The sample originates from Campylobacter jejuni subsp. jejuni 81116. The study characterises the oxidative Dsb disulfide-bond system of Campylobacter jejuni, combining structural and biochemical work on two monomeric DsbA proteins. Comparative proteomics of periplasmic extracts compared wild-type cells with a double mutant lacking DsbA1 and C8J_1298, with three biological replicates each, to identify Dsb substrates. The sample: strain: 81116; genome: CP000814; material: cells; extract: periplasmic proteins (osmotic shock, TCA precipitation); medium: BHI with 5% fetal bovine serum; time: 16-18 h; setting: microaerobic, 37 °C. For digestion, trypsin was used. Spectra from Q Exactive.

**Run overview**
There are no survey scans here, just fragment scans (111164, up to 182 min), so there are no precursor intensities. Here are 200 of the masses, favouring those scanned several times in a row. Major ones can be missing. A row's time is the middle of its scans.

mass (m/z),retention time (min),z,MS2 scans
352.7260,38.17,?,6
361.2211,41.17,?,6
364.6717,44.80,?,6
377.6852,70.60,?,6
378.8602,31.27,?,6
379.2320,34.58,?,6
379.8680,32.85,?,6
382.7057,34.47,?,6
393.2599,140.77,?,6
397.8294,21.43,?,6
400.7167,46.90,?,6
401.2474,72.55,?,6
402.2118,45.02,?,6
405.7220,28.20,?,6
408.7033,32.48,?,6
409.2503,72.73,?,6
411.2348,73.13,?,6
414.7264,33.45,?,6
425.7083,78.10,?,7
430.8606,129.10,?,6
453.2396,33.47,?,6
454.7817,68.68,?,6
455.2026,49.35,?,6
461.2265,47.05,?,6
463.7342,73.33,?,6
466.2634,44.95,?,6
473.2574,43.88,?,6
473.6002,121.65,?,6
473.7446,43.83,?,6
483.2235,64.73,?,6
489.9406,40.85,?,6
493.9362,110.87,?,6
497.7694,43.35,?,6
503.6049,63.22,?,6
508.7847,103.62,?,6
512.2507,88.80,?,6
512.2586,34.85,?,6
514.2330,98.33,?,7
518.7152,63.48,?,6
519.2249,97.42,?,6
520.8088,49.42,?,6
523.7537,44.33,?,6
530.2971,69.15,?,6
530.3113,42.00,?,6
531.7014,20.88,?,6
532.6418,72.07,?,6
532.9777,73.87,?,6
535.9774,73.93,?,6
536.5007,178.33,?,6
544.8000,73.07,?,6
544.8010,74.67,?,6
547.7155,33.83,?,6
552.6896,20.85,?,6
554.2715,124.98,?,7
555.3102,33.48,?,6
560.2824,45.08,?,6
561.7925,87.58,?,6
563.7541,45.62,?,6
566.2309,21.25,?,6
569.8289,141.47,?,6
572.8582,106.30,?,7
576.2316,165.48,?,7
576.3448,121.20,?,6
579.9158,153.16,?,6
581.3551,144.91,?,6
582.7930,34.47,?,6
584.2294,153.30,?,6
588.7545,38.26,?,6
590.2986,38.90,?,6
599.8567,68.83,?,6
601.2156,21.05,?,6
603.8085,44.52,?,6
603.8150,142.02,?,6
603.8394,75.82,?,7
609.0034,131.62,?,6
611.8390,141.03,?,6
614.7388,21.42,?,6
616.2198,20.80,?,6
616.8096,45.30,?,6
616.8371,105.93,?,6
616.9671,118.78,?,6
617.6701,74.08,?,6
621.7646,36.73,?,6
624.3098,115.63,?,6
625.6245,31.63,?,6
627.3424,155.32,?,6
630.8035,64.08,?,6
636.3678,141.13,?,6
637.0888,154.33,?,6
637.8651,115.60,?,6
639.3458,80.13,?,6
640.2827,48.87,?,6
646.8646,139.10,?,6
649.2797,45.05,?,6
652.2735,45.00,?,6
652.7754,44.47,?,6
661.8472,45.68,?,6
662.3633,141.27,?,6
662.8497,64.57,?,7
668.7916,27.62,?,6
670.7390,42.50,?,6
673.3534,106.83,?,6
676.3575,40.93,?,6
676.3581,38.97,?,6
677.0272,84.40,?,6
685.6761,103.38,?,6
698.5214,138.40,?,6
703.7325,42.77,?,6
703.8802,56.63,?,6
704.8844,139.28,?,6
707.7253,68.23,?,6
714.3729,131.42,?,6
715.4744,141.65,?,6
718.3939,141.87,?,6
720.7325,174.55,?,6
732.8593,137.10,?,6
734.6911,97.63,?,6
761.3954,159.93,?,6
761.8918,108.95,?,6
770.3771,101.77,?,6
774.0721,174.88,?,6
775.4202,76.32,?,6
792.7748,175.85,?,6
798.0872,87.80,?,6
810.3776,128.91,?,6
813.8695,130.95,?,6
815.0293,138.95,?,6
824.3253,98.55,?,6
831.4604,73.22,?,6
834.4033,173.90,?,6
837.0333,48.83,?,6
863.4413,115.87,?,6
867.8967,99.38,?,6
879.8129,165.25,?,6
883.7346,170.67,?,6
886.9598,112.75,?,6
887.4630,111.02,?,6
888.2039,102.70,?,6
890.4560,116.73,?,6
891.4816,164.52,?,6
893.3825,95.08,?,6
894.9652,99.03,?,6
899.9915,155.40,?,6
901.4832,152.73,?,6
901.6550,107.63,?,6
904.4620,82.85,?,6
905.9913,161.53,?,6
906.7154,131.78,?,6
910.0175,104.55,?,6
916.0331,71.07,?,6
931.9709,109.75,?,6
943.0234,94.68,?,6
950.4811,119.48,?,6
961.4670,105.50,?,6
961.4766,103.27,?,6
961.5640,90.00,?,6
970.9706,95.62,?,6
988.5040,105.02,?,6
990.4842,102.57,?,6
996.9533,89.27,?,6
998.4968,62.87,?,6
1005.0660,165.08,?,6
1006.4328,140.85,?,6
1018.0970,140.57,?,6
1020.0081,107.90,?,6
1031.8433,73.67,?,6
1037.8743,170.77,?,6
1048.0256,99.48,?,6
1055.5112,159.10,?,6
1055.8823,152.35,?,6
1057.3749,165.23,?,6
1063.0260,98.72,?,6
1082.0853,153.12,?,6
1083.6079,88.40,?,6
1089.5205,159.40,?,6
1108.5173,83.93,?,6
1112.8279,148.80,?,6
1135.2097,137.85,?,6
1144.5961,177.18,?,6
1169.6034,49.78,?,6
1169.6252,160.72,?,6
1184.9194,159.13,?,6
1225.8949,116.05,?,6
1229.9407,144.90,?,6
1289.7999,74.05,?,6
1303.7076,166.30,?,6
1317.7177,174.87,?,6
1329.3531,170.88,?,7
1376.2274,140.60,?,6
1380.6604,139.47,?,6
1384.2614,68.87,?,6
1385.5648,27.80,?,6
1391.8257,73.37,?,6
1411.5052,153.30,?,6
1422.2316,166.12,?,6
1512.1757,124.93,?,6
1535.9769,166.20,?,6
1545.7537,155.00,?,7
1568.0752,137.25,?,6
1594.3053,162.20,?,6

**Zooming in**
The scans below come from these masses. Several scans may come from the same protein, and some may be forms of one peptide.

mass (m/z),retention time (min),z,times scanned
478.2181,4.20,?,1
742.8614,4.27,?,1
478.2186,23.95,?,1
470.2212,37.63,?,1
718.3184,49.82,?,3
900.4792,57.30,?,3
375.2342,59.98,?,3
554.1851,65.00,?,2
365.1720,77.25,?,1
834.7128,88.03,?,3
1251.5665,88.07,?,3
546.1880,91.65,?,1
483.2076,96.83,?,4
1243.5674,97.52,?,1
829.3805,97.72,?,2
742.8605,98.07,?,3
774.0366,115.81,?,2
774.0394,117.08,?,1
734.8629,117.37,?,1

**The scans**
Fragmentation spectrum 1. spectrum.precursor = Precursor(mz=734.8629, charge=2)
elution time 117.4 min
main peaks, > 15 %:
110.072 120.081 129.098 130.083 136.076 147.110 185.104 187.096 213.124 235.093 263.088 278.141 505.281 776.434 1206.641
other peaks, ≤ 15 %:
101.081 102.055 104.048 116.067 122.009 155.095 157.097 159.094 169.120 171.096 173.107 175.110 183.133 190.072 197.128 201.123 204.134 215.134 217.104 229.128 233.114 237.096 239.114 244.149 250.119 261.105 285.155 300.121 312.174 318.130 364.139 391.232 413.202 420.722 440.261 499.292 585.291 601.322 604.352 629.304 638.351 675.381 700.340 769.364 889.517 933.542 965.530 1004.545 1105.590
Shortlist:
#1 C[+45.9877]ITTDLTAVNLMK | 99%
From: Rubrerythrin family protein (C3H57_09220, A0A430XAI5)
Annotated peaks: {"147.110": "y1+", "505.281": "y4+", "604.352": "y5+", "675.381": "y6+", "776.434": "y7+", "889.517": "y8+", "1004.545": "y9+", "1105.590": "y10+", "1206.641": "y11+", "263.088": "b2+", "364.139": "b3+", "122.009": "a1+", "235.093": "a2+", "285.155": "AVN internal", "300.121": "TTD-H2O internal", "318.130": "TTD internal"}

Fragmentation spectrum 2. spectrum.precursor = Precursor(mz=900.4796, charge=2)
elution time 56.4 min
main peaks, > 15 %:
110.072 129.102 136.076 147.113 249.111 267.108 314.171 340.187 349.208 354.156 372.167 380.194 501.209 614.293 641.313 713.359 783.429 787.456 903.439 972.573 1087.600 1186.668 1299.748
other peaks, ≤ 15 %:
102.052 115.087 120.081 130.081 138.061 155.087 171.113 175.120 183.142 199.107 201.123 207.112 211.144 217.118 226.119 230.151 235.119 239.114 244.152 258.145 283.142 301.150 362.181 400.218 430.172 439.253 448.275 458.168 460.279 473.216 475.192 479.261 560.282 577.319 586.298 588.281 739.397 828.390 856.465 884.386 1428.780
Shortlist:
#1 AYHEIVDGKPLEVTTK | 99%
From: Rubrerythrin family protein (C3H57_09220, A0A430XAI5)
Annotated peaks: {"147.113": "y1+", "349.208": "y3+", "448.275": "y4+", "577.319": "y5+", "787.456": "y7+", "972.573": "y9+", "1087.600": "y10+", "1186.668": "y11+", "1299.748": "y12+", "783.429": "y14++", "372.167": "b3+", "501.209": "b4+", "614.293": "b5+", "713.359": "b6+", "828.390": "b7+", "129.102": "y1-H2O+", "230.151": "y2-H2O+", "354.156": "b3-H2O+", "207.112": "a2+", "473.216": "a4+", "586.298": "a5+", "201.123": "VT internal", "211.144": "PL internal", "239.114": "HE-CO internal", "267.108": "HE internal", "301.150": "DGK internal", "340.187": "PLE internal", "362.181": "HEI-H2O internal", "380.194": "HEI internal", "400.218": "VDGK internal", "430.172": "YHE internal", "439.253": "PLEV internal", "479.261": "HEIV internal", "110.072": "imm. H", "136.076": "imm. Y"}

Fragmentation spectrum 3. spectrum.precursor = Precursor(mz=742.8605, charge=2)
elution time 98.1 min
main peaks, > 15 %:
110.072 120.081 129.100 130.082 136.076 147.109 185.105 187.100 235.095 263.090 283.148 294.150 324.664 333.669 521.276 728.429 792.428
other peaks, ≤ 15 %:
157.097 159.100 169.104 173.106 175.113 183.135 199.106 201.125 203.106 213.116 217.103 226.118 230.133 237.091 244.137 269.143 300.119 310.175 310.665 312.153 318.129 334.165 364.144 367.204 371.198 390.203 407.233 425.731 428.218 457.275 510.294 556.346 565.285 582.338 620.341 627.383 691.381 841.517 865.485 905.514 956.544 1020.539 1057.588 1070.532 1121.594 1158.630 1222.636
Against scan 1, this peptide measures about 16.00 Da heavier. Recurring here: scan 1's b2+. Moved by the same mass: scan 1's y4+ to 521.276, y5+ to 620.341, y6+ to 691.381, y7+ to 792.428, y8+ to 905.514.
Shortlist:
#1 C[+45.9877]ITTDLTAVNLM[+15.9949]K | 99%
From: Rubrerythrin family protein (C3H57_09220, A0A430XAI5)
Annotated peaks: {"294.150": "y2+", "407.233": "y3+", "521.276": "y4+", "620.341": "y5+", "691.381": "y6+", "792.428": "y7+", "905.514": "y8+", "1020.539": "y9+", "1121.594": "y10+", "1222.636": "y11+", "263.090": "b2+", "390.203": "y3-NH3+", "457.275": "y4-CH4SO+", "556.346": "y5-CH4SO+", "627.383": "y6-CH4SO+", "728.429": "y7-CH4SO+", "841.517": "y8-CH4SO+", "956.544": "y9-CH4SO+", "1057.588": "y10-CH4SO+", "1158.630": "y11-CH4SO+", "235.095": "a2+", "300.119": "TTD-H2O internal", "318.129": "TTD internal"}

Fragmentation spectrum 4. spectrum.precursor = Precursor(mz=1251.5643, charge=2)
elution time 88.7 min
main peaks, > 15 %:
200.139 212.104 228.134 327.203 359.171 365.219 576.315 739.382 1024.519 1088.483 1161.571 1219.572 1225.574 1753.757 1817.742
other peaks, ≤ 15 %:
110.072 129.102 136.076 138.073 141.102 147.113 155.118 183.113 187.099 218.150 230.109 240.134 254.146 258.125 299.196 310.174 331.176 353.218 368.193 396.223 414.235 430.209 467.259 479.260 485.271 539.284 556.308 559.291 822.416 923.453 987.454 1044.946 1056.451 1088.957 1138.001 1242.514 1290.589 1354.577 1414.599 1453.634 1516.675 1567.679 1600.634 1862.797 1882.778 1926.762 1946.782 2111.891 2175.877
Shortlist:
#1 NLVSAAEGENYEHTTM[+15.9949]YPNFAK | 99%
From: Rubrerythrin family protein (C3H57_09220, A0A430XAI5)
Annotated peaks: {"147.113": "y1+", "218.150": "y2+", "365.219": "y3+", "479.260": "y4+", "576.315": "y5+", "739.382": "y6+", "987.454": "y8+", "1225.574": "y10+", "1044.946": "y18++", "1088.483": "y19++", "1138.001": "y20++", "228.134": "b2+", "327.203": "b3+", "414.235": "b4+", "485.271": "b5+", "556.308": "b6+", "129.102": "y1-H2O+", "559.291": "y5-NH3+", "822.416": "y7-CH4SO+", "1161.571": "y10-CH4SO+", "310.174": "b3-NH3+", "396.223": "b4-H2O+", "467.259": "b5-H2O+", "539.284": "b6-NH3+", "200.139": "a2+", "1219.572": "p-CH4SO++", "212.104": "PN internal", "359.171": "PNF internal", "430.209": "PNFA internal", "110.072": "imm. H", "136.076": "imm. Y"}

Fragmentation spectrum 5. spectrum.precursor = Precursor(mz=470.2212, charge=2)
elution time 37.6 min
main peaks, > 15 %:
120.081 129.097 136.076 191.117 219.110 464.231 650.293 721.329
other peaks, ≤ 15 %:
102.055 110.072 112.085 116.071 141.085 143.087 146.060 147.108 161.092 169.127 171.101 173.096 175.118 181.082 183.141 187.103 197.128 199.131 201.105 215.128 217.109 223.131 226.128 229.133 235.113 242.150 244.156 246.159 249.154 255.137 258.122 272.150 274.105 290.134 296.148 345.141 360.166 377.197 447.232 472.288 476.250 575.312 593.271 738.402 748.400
Shortlist:
#1 AFAGESMAR | 99%
From: Rubrerythrin family protein (C3H57_09220, A0A430XAI5)
Annotated peaks: {"175.118": "y1+", "246.159": "y2+", "377.197": "y3+", "464.231": "y4+", "593.271": "y5+", "650.293": "y6+", "721.329": "y7+", "219.110": "b2+", "229.133": "y2-NH3+", "360.166": "y3-NH3+", "201.105": "b2-H2O+", "191.117": "a2+", "274.105": "GES internal", "345.141": "AGES internal", "102.055": "imm. E", "120.081": "imm. F"}

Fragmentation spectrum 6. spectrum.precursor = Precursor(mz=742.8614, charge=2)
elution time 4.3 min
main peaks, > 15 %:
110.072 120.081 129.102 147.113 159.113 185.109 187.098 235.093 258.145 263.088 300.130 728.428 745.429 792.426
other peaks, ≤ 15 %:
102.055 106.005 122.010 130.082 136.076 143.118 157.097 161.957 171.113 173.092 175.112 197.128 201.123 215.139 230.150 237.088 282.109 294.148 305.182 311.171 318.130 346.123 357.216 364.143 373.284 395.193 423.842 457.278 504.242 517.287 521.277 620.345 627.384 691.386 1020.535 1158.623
The same precursor as scan 3, but 94 min earlier. Recurring here: that scan's b2+, y2+, y4+, y5+, y6+, y7+ and y9+.
Shortlist:
#1 C[+45.9877]ITTDLTAVNLM[+15.9949]K | 99%
From: Rubrerythrin family protein (C3H57_09220, A0A430XAI5)
Annotated peaks: {"147.113": "y1+", "294.148": "y2+", "521.277": "y4+", "620.345": "y5+", "691.386": "y6+", "792.426": "y7+", "1020.535": "y9+", "263.088": "b2+", "364.143": "b3+", "129.102": "y1-H2O+", "230.150": "y2-CH4SO+", "457.278": "y4-CH4SO+", "504.242": "y4-NH3+", "627.384": "y6-CH4SO+", "728.428": "y7-CH4SO+", "346.123": "b3-H2O+", "122.010": "a1+", "235.093": "a2+", "318.130": "TTD internal"}

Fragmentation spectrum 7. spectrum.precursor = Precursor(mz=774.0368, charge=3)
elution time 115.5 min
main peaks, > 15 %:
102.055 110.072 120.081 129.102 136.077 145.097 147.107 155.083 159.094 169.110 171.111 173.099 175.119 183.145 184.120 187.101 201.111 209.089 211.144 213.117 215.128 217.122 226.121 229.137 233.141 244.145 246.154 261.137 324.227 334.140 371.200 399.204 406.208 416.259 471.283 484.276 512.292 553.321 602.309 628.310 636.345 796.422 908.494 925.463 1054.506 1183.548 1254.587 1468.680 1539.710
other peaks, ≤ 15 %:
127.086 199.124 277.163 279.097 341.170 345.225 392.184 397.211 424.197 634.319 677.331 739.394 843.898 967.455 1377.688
Shortlist:
#1 NKYDLFADVAEEEGWHAVAR | 99%
From: Rubrerythrin family protein (C3H57_09220, A0A430XAI5)
Annotated peaks: {"175.119": "y1+", "246.154": "y2+", "345.225": "y3+", "416.259": "y4+", "553.321": "y5+", "277.163": "y5++", "739.394": "y6+", "796.422": "y7+", "925.463": "y8+", "1054.506": "y9+", "1183.548": "y10+", "1254.587": "y11+", "677.331": "y12++", "1468.680": "y13+", "1539.710": "y14+", "843.898": "y15++", "406.208": "b3+", "634.319": "b5+", "967.455": "b8+", "226.121": "b2-NH3+", "171.111": "VA internal", "279.097": "YD internal", "334.140": "FAD internal", "392.184": "YDL internal", "102.055": "imm. E", "110.072": "imm. H", "120.081": "imm. F", "136.077": "imm. Y", "159.094": "imm. W"}

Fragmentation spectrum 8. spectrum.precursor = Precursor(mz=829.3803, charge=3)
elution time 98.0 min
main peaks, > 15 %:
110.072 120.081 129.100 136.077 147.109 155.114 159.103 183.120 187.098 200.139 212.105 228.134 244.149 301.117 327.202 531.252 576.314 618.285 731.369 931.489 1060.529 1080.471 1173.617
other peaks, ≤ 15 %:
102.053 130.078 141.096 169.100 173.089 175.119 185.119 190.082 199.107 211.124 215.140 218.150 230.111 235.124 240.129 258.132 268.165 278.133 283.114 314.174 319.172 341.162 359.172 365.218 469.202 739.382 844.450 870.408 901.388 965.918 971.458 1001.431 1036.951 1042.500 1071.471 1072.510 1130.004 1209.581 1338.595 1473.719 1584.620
Compared with scan 4, this peptide measures about 15.99 Da lighter. The peaks in common include that scan's b2+, b3+, y2+, y3+, y5+ and y6+. Shifted by that mass, divided by the ion's charge: scan 4's y8+ to 971.458, y10+ to 1209.581, y18++ to 1036.951, y19++ to 1080.471, y20++ to 1130.004.
Shortlist:
#1 NLVSAAEGENYEHTTMYPNFAK | 99%
From: Rubrerythrin family protein (C3H57_09220, A0A430XAI5)
Annotated peaks: {"218.150": "y2+", "365.218": "y3+", "576.314": "y5+", "739.382": "y6+", "870.408": "y7+", "971.458": "y8+", "1072.510": "y9+", "1209.581": "y10+", "1338.595": "y11+", "901.388": "y15++", "965.918": "y16++", "1001.431": "y17++", "1036.951": "y18++", "1080.471": "y19++", "1130.004": "y20++", "228.134": "b2+", "327.202": "b3+", "1071.471": "y19-H2O++", "200.139": "a2+", "359.172": "PNF internal", "469.202": "EHTT internal", "110.072": "imm. H", "120.081": "imm. F", "136.077": "imm. Y"}

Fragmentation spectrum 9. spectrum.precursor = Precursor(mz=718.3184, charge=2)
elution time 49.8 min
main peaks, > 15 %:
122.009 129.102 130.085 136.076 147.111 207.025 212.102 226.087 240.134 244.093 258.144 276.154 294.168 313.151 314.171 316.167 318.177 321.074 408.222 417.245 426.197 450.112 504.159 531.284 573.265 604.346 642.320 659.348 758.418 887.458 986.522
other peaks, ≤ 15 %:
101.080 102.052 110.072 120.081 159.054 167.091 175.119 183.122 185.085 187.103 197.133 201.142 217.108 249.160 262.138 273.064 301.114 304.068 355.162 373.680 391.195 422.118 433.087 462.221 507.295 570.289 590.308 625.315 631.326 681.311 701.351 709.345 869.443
Shortlist:
#1 C[+45.9877]GNEVEVQNVGGGK | 99%
From: Rubrerythrin family protein (C3H57_09220, A0A430XAI5)
Annotated peaks: {"147.111": "y1+", "318.177": "y4+", "417.245": "y5+", "531.284": "y6+", "659.348": "y7+", "758.418": "y8+", "887.458": "y9+", "986.522": "y10+", "207.025": "b2+", "321.074": "b3+", "450.112": "b4+", "129.102": "y1-H2O+", "130.085": "y1-NH3+", "642.320": "y7-NH3+", "869.443": "y9-H2O+", "433.087": "b4-NH3+", "122.009": "a1+", "422.118": "a4+", "301.114": "GNE internal"}

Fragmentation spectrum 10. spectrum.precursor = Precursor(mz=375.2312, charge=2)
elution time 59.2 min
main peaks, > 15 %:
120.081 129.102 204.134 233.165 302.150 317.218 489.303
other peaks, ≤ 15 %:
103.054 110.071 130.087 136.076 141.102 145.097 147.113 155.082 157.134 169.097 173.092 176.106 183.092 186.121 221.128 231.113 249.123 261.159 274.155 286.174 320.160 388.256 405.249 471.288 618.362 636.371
Shortlist:
#1 LFTAIGK | 99%
From: Rubrerythrin family protein (C3H57_09220, A0A430XAI5)
Annotated peaks: {"147.113": "y1+", "204.134": "y2+", "317.218": "y3+", "388.256": "y4+", "489.303": "y5+", "636.371": "y6+", "261.159": "b2+", "129.102": "y1-H2O+", "130.087": "y1-NH3+", "471.288": "y5-H2O+", "618.362": "y6-H2O+", "233.165": "a2+", "145.097": "TA-CO internal", "155.082": "TA-H2O internal", "173.092": "TA internal", "221.128": "FT-CO internal", "231.113": "FT-H2O internal", "249.123": "FT internal", "286.174": "TAI internal", "302.150": "FTA-H2O internal", "320.160": "FTA internal", "120.081": "imm. F"}

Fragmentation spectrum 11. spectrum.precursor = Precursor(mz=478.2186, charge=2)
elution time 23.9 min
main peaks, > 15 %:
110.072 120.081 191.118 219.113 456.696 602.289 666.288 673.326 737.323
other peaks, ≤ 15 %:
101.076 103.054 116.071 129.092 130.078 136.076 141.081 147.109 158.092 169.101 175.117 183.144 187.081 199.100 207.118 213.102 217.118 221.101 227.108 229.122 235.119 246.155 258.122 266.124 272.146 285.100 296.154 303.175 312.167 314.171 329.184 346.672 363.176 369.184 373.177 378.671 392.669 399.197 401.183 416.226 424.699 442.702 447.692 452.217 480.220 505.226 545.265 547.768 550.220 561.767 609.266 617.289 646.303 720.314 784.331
Relative to scan 5, the neutral mass is about 15.99 Da heavier. The peaks in common include that scan's b2+, y1+ and y2+. Moved by the same mass: scan 5's y4+ to 480.220, y5+ to 609.266, y6+ to 666.288, y7+ to 737.323.
Shortlist:
#1 AFAGESM[+15.9949]AR | 99%
From: Rubrerythrin family protein (C3H57_09220, A0A430XAI5)
Annotated peaks: {"175.117": "y1+", "246.155": "y2+", "480.220": "y4+", "609.266": "y5+", "666.288": "y6+", "737.323": "y7+", "442.702": "y8++", "219.113": "b2+", "158.092": "y1-NH3+", "416.226": "y4-CH4SO+", "545.265": "y5-CH4SO+", "602.289": "y6-CH4SO+", "673.326": "y7-CH4SO+", "191.118": "a2+", "120.081": "imm. F"}

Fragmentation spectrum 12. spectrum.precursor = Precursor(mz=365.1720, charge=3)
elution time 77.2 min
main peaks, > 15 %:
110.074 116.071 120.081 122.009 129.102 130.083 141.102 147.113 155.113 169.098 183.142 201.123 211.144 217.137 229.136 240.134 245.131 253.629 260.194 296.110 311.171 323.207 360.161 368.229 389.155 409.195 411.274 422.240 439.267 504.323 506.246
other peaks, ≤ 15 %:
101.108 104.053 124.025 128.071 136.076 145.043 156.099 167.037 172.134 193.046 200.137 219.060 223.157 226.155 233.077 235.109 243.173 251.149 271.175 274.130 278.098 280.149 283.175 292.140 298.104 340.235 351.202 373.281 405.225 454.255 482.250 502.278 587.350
Shortlist:
#1 KAPAAC[+45.9877]PLC[+45.9877]K | 99%
From: Rubrerythrin family protein (C3H57_09220, A0A430XAI5)
Annotated peaks: {"147.113": "y1+", "296.110": "y2+", "409.195": "y3+", "506.246": "y4+", "253.629": "y4++", "200.137": "b2+", "368.229": "b4+", "439.267": "b5+", "129.102": "y1-H2O+", "278.098": "y2-H2O+", "351.202": "b4-NH3+", "422.240": "b5-NH3+", "101.108": "a1+", "340.235": "a4+", "411.274": "a5+", "240.134": "APA internal", "311.171": "APAA internal"}

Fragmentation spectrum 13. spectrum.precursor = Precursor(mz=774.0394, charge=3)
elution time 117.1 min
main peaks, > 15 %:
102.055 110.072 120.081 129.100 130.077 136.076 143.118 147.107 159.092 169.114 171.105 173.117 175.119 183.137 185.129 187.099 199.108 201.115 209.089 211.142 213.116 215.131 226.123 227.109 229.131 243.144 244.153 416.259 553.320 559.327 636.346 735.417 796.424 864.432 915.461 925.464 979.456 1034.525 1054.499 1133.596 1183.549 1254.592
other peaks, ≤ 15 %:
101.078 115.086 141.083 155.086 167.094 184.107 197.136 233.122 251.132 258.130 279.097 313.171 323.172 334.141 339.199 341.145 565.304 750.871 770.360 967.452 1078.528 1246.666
The same precursor as scan 7, but 2 min later. Recurring here: that scan's y1+, y4+, y5+, y7+, y8+, y9+, y10+ and y11+.
Shortlist:
#1 NKYDLFADVAEEEGWHAVAR | 99%
From: Rubrerythrin family protein (C3H57_09220, A0A430XAI5)
Annotated peaks: {"175.119": "y1+", "173.117": "y3++", "416.259": "y4+", "553.320": "y5+", "796.424": "y7+", "925.464": "y8+", "1054.499": "y9+", "1183.549": "y10+", "1254.592": "y11+", "770.360": "y14++", "243.144": "b2+", "967.452": "b8+", "229.131": "y2-NH3+", "226.123": "b2-NH3+", "979.456": "b17-H2O++", "334.141": "FAD internal", "102.055": "imm. E", "110.072": "imm. H", "120.081": "imm. F", "136.076": "imm. Y", "159.092": "imm. W"}

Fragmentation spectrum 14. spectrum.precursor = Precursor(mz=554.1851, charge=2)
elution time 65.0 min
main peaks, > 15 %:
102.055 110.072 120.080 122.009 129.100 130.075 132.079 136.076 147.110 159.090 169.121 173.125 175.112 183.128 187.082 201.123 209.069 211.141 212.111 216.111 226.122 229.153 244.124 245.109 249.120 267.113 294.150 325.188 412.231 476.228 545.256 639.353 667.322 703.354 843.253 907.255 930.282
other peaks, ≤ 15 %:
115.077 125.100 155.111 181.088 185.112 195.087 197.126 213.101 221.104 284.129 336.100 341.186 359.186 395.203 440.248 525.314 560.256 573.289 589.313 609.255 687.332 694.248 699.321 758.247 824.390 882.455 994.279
Shortlist:
#1 LSC[+45.9877]C[+45.9877]GEEM[+15.9949]K | 90%
From: Rubrerythrin family protein (C3H57_09220, A0A430XAI5)
Annotated peaks: {"147.110": "y1+", "294.150": "y2+", "609.255": "y5+", "758.247": "y6+", "907.255": "y7+", "994.279": "y8+", "201.123": "b2+", "545.256": "y5-CH4SO+", "694.248": "y6-CH4SO+", "843.253": "y7-CH4SO+", "930.282": "y8-CH4SO+", "173.125": "a2+", "102.055": "imm. E"}

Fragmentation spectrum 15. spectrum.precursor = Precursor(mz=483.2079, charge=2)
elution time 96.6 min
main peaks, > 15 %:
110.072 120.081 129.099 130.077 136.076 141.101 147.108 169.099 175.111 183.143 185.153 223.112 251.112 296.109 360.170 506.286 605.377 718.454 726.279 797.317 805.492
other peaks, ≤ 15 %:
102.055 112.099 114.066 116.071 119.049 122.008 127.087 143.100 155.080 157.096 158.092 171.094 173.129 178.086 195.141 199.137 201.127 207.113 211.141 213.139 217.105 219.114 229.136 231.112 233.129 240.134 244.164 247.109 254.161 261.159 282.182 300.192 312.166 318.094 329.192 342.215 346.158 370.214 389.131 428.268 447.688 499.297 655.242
Shortlist:
#1 APAAC[+45.9877]PLC[+45.9877]K | 99%
From: Rubrerythrin family protein (C3H57_09220, A0A430XAI5)
Annotated peaks: {"296.109": "y2+", "655.242": "y5+", "726.279": "y6+", "797.317": "y7+", "447.688": "y8++", "169.099": "b2+", "240.134": "b3+", "141.101": "a2+"}

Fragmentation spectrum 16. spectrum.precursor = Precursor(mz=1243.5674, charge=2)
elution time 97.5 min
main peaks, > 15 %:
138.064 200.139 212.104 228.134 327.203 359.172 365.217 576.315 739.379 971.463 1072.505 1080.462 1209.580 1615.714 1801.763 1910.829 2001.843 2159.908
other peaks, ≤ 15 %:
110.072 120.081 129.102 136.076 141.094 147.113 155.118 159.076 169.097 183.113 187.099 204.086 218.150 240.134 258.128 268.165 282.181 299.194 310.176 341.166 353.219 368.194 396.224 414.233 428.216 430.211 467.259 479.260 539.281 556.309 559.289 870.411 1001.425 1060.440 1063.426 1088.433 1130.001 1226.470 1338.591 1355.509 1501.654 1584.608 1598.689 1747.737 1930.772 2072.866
The same neutral mass as scan 8, at another charge and at about the same time. Shared peaks include scan 8's y7+, y8+, y9+, y10+, y11+, y17++, y19++ and y20++.
Shortlist:
#1 NLVSAAEGENYEHTTMYPNFAK | 99%
From: Rubrerythrin family protein (C3H57_09220, A0A430XAI5)
Annotated peaks: {"147.113": "y1+", "218.150": "y2+", "365.217": "y3+", "479.260": "y4+", "576.315": "y5+", "739.379": "y6+", "870.411": "y7+", "971.463": "y8+", "1072.505": "y9+", "1209.580": "y10+", "1338.591": "y11+", "1501.654": "y12+", "1615.714": "y13+", "1801.763": "y15+", "2001.843": "y17+", "1001.425": "y17++", "2072.866": "y18+", "2159.908": "y19+", "1080.462": "y19++", "1130.001": "y20++", "228.134": "b2+", "327.203": "b3+", "414.233": "b4+", "556.309": "b6+", "1747.737": "b16+", "1910.829": "b17+", "129.102": "y1-H2O+", "559.289": "y5-NH3+", "310.176": "b3-NH3+", "396.224": "b4-H2O+", "467.259": "b5-H2O+", "539.281": "b6-NH3+", "1598.689": "b15-H2O+", "200.139": "a2+", "159.076": "SA internal", "212.104": "PN internal", "359.172": "PNF internal", "430.211": "PNFA internal", "110.072": "imm. H", "120.081": "imm. F", "136.076": "imm. Y"}

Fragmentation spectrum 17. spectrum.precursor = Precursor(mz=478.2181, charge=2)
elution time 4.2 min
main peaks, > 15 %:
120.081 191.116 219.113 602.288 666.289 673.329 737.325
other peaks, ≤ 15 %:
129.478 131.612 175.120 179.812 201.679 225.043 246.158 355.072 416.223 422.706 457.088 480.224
Same precursor as scan 11, but 20 min earlier. The peaks in common include that scan's b2+, y1+, y2+, y4+, y6+ and y7+.
Shortlist:
#1 AFAGESM[+15.9949]AR | 99%
From: Rubrerythrin family protein (C3H57_09220, A0A430XAI5)
Annotated peaks: {"175.120": "y1+", "246.158": "y2+", "480.224": "y4+", "666.289": "y6+", "737.325": "y7+", "219.113": "b2+", "416.223": "y4-CH4SO+", "602.288": "y6-CH4SO+", "673.329": "y7-CH4SO+", "191.116": "a2+", "120.081": "imm. F"}

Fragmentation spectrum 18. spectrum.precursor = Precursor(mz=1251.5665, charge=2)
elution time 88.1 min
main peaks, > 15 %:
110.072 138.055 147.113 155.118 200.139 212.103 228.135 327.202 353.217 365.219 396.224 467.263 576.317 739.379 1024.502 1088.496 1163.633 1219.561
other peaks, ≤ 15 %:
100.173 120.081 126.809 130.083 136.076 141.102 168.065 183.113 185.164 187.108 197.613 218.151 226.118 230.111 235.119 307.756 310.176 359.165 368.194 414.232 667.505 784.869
Same precursor as scan 4. Recurring here: scan 4's b2+, b3+, b4+, y1+, y2+, y3+, y5+ and y6+.
Shortlist:
#1 NLVSAAEGENYEHTTM[+15.9949]YPNFAK | 90%
From: Rubrerythrin family protein (C3H57_09220, A0A430XAI5)
Annotated peaks: {"147.113": "y1+", "218.151": "y2+", "365.219": "y3+", "576.317": "y5+", "739.379": "y6+", "1088.496": "y9+", "228.135": "b2+", "327.202": "b3+", "414.232": "b4+", "310.176": "b3-NH3+", "396.224": "b4-H2O+", "467.263": "b5-H2O+", "200.139": "a2+", "1219.561": "p-CH4SO++", "187.108": "VS internal", "212.103": "PN internal", "110.072": "imm. H", "120.081": "imm. F", "136.076": "imm. Y"}

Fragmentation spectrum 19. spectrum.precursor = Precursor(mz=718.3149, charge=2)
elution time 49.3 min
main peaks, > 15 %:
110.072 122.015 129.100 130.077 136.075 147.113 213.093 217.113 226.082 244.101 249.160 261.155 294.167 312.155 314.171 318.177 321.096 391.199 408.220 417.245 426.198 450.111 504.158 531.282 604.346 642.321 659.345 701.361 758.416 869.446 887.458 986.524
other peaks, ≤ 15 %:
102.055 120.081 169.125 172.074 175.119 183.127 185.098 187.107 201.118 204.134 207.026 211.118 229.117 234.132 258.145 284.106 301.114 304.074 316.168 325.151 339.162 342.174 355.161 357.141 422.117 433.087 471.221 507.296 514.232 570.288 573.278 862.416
Same precursor as scan 9. Shared peaks include that scan's b4+, y1+, y4+, y5+, y7+, y8+, y9+ and y10+.
Shortlist:
#1 C[+45.9877]GNEVEVQNVGGGK | 99%
From: Rubrerythrin family protein (C3H57_09220, A0A430XAI5)
Annotated peaks: {"147.113": "y1+", "204.134": "y2+", "261.155": "y3+", "318.177": "y4+", "417.245": "y5+", "659.345": "y7+", "758.416": "y8+", "887.458": "y9+", "986.524": "y10+", "207.026": "b2+", "450.111": "b4+", "187.107": "y2-NH3+", "642.321": "y7-NH3+", "869.446": "y9-H2O+", "433.087": "b4-NH3+", "422.117": "a4+", "172.074": "GGG internal", "301.114": "GNE internal", "342.174": "VQN internal", "471.221": "EVQN internal", "102.055": "imm. E"}

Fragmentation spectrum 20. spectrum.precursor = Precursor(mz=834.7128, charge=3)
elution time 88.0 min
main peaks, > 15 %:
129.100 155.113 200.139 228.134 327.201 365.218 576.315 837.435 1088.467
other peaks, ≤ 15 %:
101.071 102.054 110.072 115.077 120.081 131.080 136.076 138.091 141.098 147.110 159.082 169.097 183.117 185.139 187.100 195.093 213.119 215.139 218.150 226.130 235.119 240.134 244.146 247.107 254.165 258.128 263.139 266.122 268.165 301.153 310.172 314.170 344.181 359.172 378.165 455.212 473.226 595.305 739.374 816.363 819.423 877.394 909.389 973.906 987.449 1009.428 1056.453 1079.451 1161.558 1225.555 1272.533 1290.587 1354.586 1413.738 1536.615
Same neutral mass as scan 18, at another charge and at about the same time. Recurring here: scan 18's b2+, b3+, y1+, y2+, y3+, y5+ and y6+.
Shortlist:
#1 NLVSAAEGENYEHTTM[+15.9949]YPNFAK | 99%
From: Rubrerythrin family protein (C3H57_09220, A0A430XAI5)
Annotated peaks: {"147.110": "y1+", "218.150": "y2+", "365.218": "y3+", "240.134": "y4++", "576.315": "y5+", "739.374": "y6+", "987.449": "y8+", "1225.555": "y10+", "1354.586": "y11+", "816.363": "y13++", "909.389": "y15++", "973.906": "y16++", "1009.428": "y17++", "1088.467": "y19++", "228.134": "b2+", "327.201": "b3+", "129.100": "y1-H2O+", "1161.558": "y10-CH4SO+", "877.394": "y15-CH4SO++", "1079.451": "y19-H2O++", "310.172": "b3-NH3+", "200.139": "a2+", "359.172": "PNF internal", "102.054": "imm. E", "110.072": "imm. H", "120.081": "imm. F", "136.076": "imm. Y"}

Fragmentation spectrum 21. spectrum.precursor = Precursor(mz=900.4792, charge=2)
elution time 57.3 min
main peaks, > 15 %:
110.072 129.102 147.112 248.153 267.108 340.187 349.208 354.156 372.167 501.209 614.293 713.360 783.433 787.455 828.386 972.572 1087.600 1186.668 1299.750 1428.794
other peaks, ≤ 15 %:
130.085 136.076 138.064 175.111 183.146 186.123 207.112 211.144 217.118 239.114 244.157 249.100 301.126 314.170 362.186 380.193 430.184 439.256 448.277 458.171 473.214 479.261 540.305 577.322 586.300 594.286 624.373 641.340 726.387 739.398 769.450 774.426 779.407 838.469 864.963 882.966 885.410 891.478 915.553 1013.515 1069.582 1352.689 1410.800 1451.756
Same precursor as scan 2. Recurring here: scan 2's y4+, y5+, y7+, y9+, y10+, y11+, y12+ and y14++.
Shortlist:
#1 AYHEIVDGKPLEVTTK | 99%
From: Rubrerythrin family protein (C3H57_09220, A0A430XAI5)
Annotated peaks: {"147.112": "y1+", "349.208": "y3+", "448.277": "y4+", "577.322": "y5+", "787.455": "y7+", "915.553": "y8+", "972.572": "y9+", "1087.600": "y10+", "1186.668": "y11+", "1299.750": "y12+", "1428.794": "y13+", "783.433": "y14++", "864.963": "y15++", "372.167": "b3+", "501.209": "b4+", "614.293": "b5+", "713.360": "b6+", "828.386": "b7+", "885.410": "b8+", "1013.515": "b9+", "1352.689": "b12+", "1451.756": "b13+", "726.387": "b13++", "129.102": "y1-H2O+", "130.085": "y1-NH3+", "769.450": "y7-H2O+", "1069.582": "y10-H2O+", "774.426": "y14-H2O++", "354.156": "b3-H2O+", "207.112": "a2+", "473.214": "a4+", "586.300": "a5+", "891.478": "p-H2O++", "186.123": "GK internal", "211.144": "PL internal", "239.114": "HE-CO internal", "249.100": "HE-H2O internal", "267.108": "HE internal", "340.187": "PLE internal", "380.193": "HEI internal", "439.256": "PLEV internal", "479.261": "HEIV internal", "540.305": "PLEVT internal", "110.072": "imm. H", "136.076": "imm. Y"}

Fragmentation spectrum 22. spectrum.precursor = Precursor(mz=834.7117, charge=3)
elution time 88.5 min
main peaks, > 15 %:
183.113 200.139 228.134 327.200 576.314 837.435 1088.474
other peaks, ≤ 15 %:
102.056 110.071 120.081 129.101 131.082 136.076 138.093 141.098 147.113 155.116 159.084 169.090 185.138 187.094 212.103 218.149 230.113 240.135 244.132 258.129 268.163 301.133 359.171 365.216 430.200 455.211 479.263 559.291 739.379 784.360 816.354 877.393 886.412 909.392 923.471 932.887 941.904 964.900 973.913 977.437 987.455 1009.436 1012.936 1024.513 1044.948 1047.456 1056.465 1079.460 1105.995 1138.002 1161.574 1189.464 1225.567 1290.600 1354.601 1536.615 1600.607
The same neutral mass as scan 4, at another charge and at about the same time. Recurring here: scan 4's y4+, y5+, y6+, y8+, y10+, y18++, y19++ and y20++.
Shortlist:
#1 NLVSAAEGENYEHTTM[+15.9949]YPNFAK | 99%
From: Rubrerythrin family protein (C3H57_09220, A0A430XAI5)
Annotated peaks: {"147.113": "y1+", "218.149": "y2+", "365.216": "y3+", "183.113": "y3++", "479.263": "y4+", "240.135": "y4++", "576.314": "y5+", "739.379": "y6+", "886.412": "y7+", "987.455": "y8+", "1225.567": "y10+", "1354.601": "y11+", "816.354": "y13++", "909.392": "y15++", "973.913": "y16++", "1009.436": "y17++", "1044.948": "y18++", "1088.474": "y19++", "1138.002": "y20++", "228.134": "b2+", "327.200": "b3+", "129.101": "y1-H2O+", "559.291": "y5-NH3+", "1024.513": "y9-CH4SO+", "1161.574": "y10-CH4SO+", "784.360": "y13-CH4SO++", "877.393": "y15-CH4SO++", "964.900": "y16-H2O++", "977.437": "y17-CH4SO++", "1056.465": "y19-CH4SO++", "1079.460": "y19-H2O++", "1105.995": "y20-CH4SO++", "200.139": "a2+", "212.103": "PN internal", "230.113": "SAA internal", "359.171": "PNF internal", "102.056": "imm. E", "110.071": "imm. H", "120.081": "imm. F", "136.076": "imm. Y"}

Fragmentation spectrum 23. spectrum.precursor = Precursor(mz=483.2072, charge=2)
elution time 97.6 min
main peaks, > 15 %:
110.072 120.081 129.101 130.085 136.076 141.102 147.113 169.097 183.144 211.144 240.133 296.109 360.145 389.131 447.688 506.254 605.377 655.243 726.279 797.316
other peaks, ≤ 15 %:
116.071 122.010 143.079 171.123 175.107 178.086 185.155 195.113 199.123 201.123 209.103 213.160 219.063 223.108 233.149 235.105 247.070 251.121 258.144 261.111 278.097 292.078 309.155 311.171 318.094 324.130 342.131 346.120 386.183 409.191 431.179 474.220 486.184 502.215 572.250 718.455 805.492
Same precursor as scan 15. The peaks in common include that scan's b2+, b3+, y2+, y5+, y6+, y7+ and y8++.
Shortlist:
#1 APAAC[+45.9877]PLC[+45.9877]K | 99%
From: Rubrerythrin family protein (C3H57_09220, A0A430XAI5)
Annotated peaks: {"147.113": "y1+", "296.109": "y2+", "409.191": "y3+", "655.243": "y5+", "726.279": "y6+", "797.316": "y7+", "447.688": "y8++", "169.097": "b2+", "240.133": "b3+", "311.171": "b4+", "129.101": "y1-H2O+", "130.085": "y1-NH3+", "278.097": "y2-H2O+", "141.102": "a2+", "211.144": "PL internal", "292.078": "AAC[+45.9877] internal", "318.094": "AC[+45.9877]P internal", "389.131": "PAAC[+45.9877] internal", "431.179": "AC[+45.9877]PL internal", "486.184": "PAAC[+45.9877]P internal"}

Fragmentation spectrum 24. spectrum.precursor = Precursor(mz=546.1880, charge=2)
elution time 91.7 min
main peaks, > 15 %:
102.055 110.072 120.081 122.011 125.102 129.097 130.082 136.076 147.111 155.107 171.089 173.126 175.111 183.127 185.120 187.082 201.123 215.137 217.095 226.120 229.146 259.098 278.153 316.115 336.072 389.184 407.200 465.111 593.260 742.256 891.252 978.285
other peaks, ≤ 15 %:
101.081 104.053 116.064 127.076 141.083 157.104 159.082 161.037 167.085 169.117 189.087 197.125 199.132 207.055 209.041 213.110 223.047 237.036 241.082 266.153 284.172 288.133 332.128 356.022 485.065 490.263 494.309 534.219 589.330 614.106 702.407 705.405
Against scan 14, the neutral mass is about 15.99 Da lighter. Shared peaks include that scan's b2+ and y1+. Moved by the same mass: that scan's y2+ to 278.153, y5+ to 593.260, y6+ to 742.256, y7+ to 891.252, y8+ to 978.285.
Shortlist:
#1 LSC[+45.9877]C[+45.9877]GEEMK | 99%
From: Rubrerythrin family protein (C3H57_09220, A0A430XAI5)
Annotated peaks: {"147.111": "y1+", "278.153": "y2+", "407.200": "y3+", "593.260": "y5+", "742.256": "y6+", "891.252": "y7+", "978.285": "y8+", "201.123": "b2+", "389.184": "y3-H2O+", "173.126": "a2+", "316.115": "GEE internal", "356.022": "C[+45.9877]C[+45.9877]G internal", "465.111": "C[+45.9877]GEE internal", "485.065": "C[+45.9877]C[+45.9877]GE internal", "102.055": "imm. E", "104.053": "imm. M"}

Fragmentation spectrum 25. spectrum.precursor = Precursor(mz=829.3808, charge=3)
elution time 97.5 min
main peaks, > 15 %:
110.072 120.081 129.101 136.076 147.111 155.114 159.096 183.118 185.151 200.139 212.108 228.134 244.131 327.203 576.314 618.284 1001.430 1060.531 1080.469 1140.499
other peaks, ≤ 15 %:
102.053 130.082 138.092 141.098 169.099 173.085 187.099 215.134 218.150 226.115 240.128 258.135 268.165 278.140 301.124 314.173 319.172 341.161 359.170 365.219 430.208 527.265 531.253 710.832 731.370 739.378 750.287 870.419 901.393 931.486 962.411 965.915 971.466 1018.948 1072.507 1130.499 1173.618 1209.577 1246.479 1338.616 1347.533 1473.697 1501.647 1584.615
The same neutral mass as scan 16, at another charge and at about the same time. Shared peaks include that scan's y6+, y7+, y8+, y9+, y10+, y11+, y17++ and y19++.
Shortlist:
#1 NLVSAAEGENYEHTTMYPNFAK | 99%
From: Rubrerythrin family protein (C3H57_09220, A0A430XAI5)
Annotated peaks: {"147.111": "y1+", "218.150": "y2+", "365.219": "y3+", "576.314": "y5+", "739.378": "y6+", "870.419": "y7+", "971.466": "y8+", "1072.507": "y9+", "1209.577": "y10+", "1338.616": "y11+", "901.393": "y15++", "965.915": "y16++", "1001.430": "y17++", "1080.469": "y19++", "228.134": "b2+", "327.203": "b3+", "129.101": "y1-H2O+", "1130.499": "b11-H2O+", "200.139": "a2+", "359.170": "PNF internal", "430.208": "PNFA internal", "110.072": "imm. H", "120.081": "imm. F", "136.076": "imm. Y"}

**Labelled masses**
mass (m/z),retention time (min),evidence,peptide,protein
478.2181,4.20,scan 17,AFAGESM[+15.9949]AR,Rubrerythrin family protein (A0A430XAI5)
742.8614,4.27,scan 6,C[+45.9877]ITTDLTAVNLM[+15.9949]K,Rubrerythrin family protein (A0A430XAI5)
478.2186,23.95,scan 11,AFAGESM[+15.9949]AR,Rubrerythrin family protein (A0A430XAI5)
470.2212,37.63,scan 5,AFAGESMAR,Rubrerythrin family protein (A0A430XAI5)
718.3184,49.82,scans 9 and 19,C[+45.9877]GNEVEVQNVGGGK,Rubrerythrin family protein (A0A430XAI5)
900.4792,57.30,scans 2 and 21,AYHEIVDGKPLEVTTK,Rubrerythrin family protein (A0A430XAI5)
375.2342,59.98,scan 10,LFTAIGK,Rubrerythrin family protein (A0A430XAI5)
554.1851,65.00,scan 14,LSC[+45.9877]C[+45.9877]GEEM[+15.9949]K,Rubrerythrin family protein (A0A430XAI5)
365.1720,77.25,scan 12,KAPAAC[+45.9877]PLC[+45.9877]K,Rubrerythrin family protein (A0A430XAI5)
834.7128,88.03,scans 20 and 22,NLVSAAEGENYEHTTM[+15.9949]YPNFAK,Rubrerythrin family protein (A0A430XAI5)
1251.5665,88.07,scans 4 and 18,NLVSAAEGENYEHTTM[+15.9949]YPNFAK,Rubrerythrin family protein (A0A430XAI5)
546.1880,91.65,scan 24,LSC[+45.9877]C[+45.9877]GEEMK,Rubrerythrin family protein (A0A430XAI5)
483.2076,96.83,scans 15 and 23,APAAC[+45.9877]PLC[+45.9877]K,Rubrerythrin family protein (A0A430XAI5)
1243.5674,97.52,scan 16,NLVSAAEGENYEHTTMYPNFAK,Rubrerythrin family protein (A0A430XAI5)
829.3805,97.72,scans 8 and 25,NLVSAAEGENYEHTTMYPNFAK,Rubrerythrin family protein (A0A430XAI5)
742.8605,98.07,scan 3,C[+45.9877]ITTDLTAVNLM[+15.9949]K,Rubrerythrin family protein (A0A430XAI5)
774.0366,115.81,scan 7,NKYDLFADVAEEEGWHAVAR,Rubrerythrin family protein (A0A430XAI5)
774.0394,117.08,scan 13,NKYDLFADVAEEEGWHAVAR,Rubrerythrin family protein (A0A430XAI5)
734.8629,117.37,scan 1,C[+45.9877]ITTDLTAVNLMK,Rubrerythrin family protein (A0A430XAI5)

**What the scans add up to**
- Scans 1, 2, 3, 4, 5, 6, 7, 8, 9, 10, 11, 12, 13, 14, 15, 16, 17, 18, 19, 20, 21, 22, 23, 24 and 25: 10 peptides of Rubrerythrin family protein (C3H57_09220, A0A430XAI5). These scans cover residues 12-76, 95-132, 145-151 and 194-203 of its 215 residues.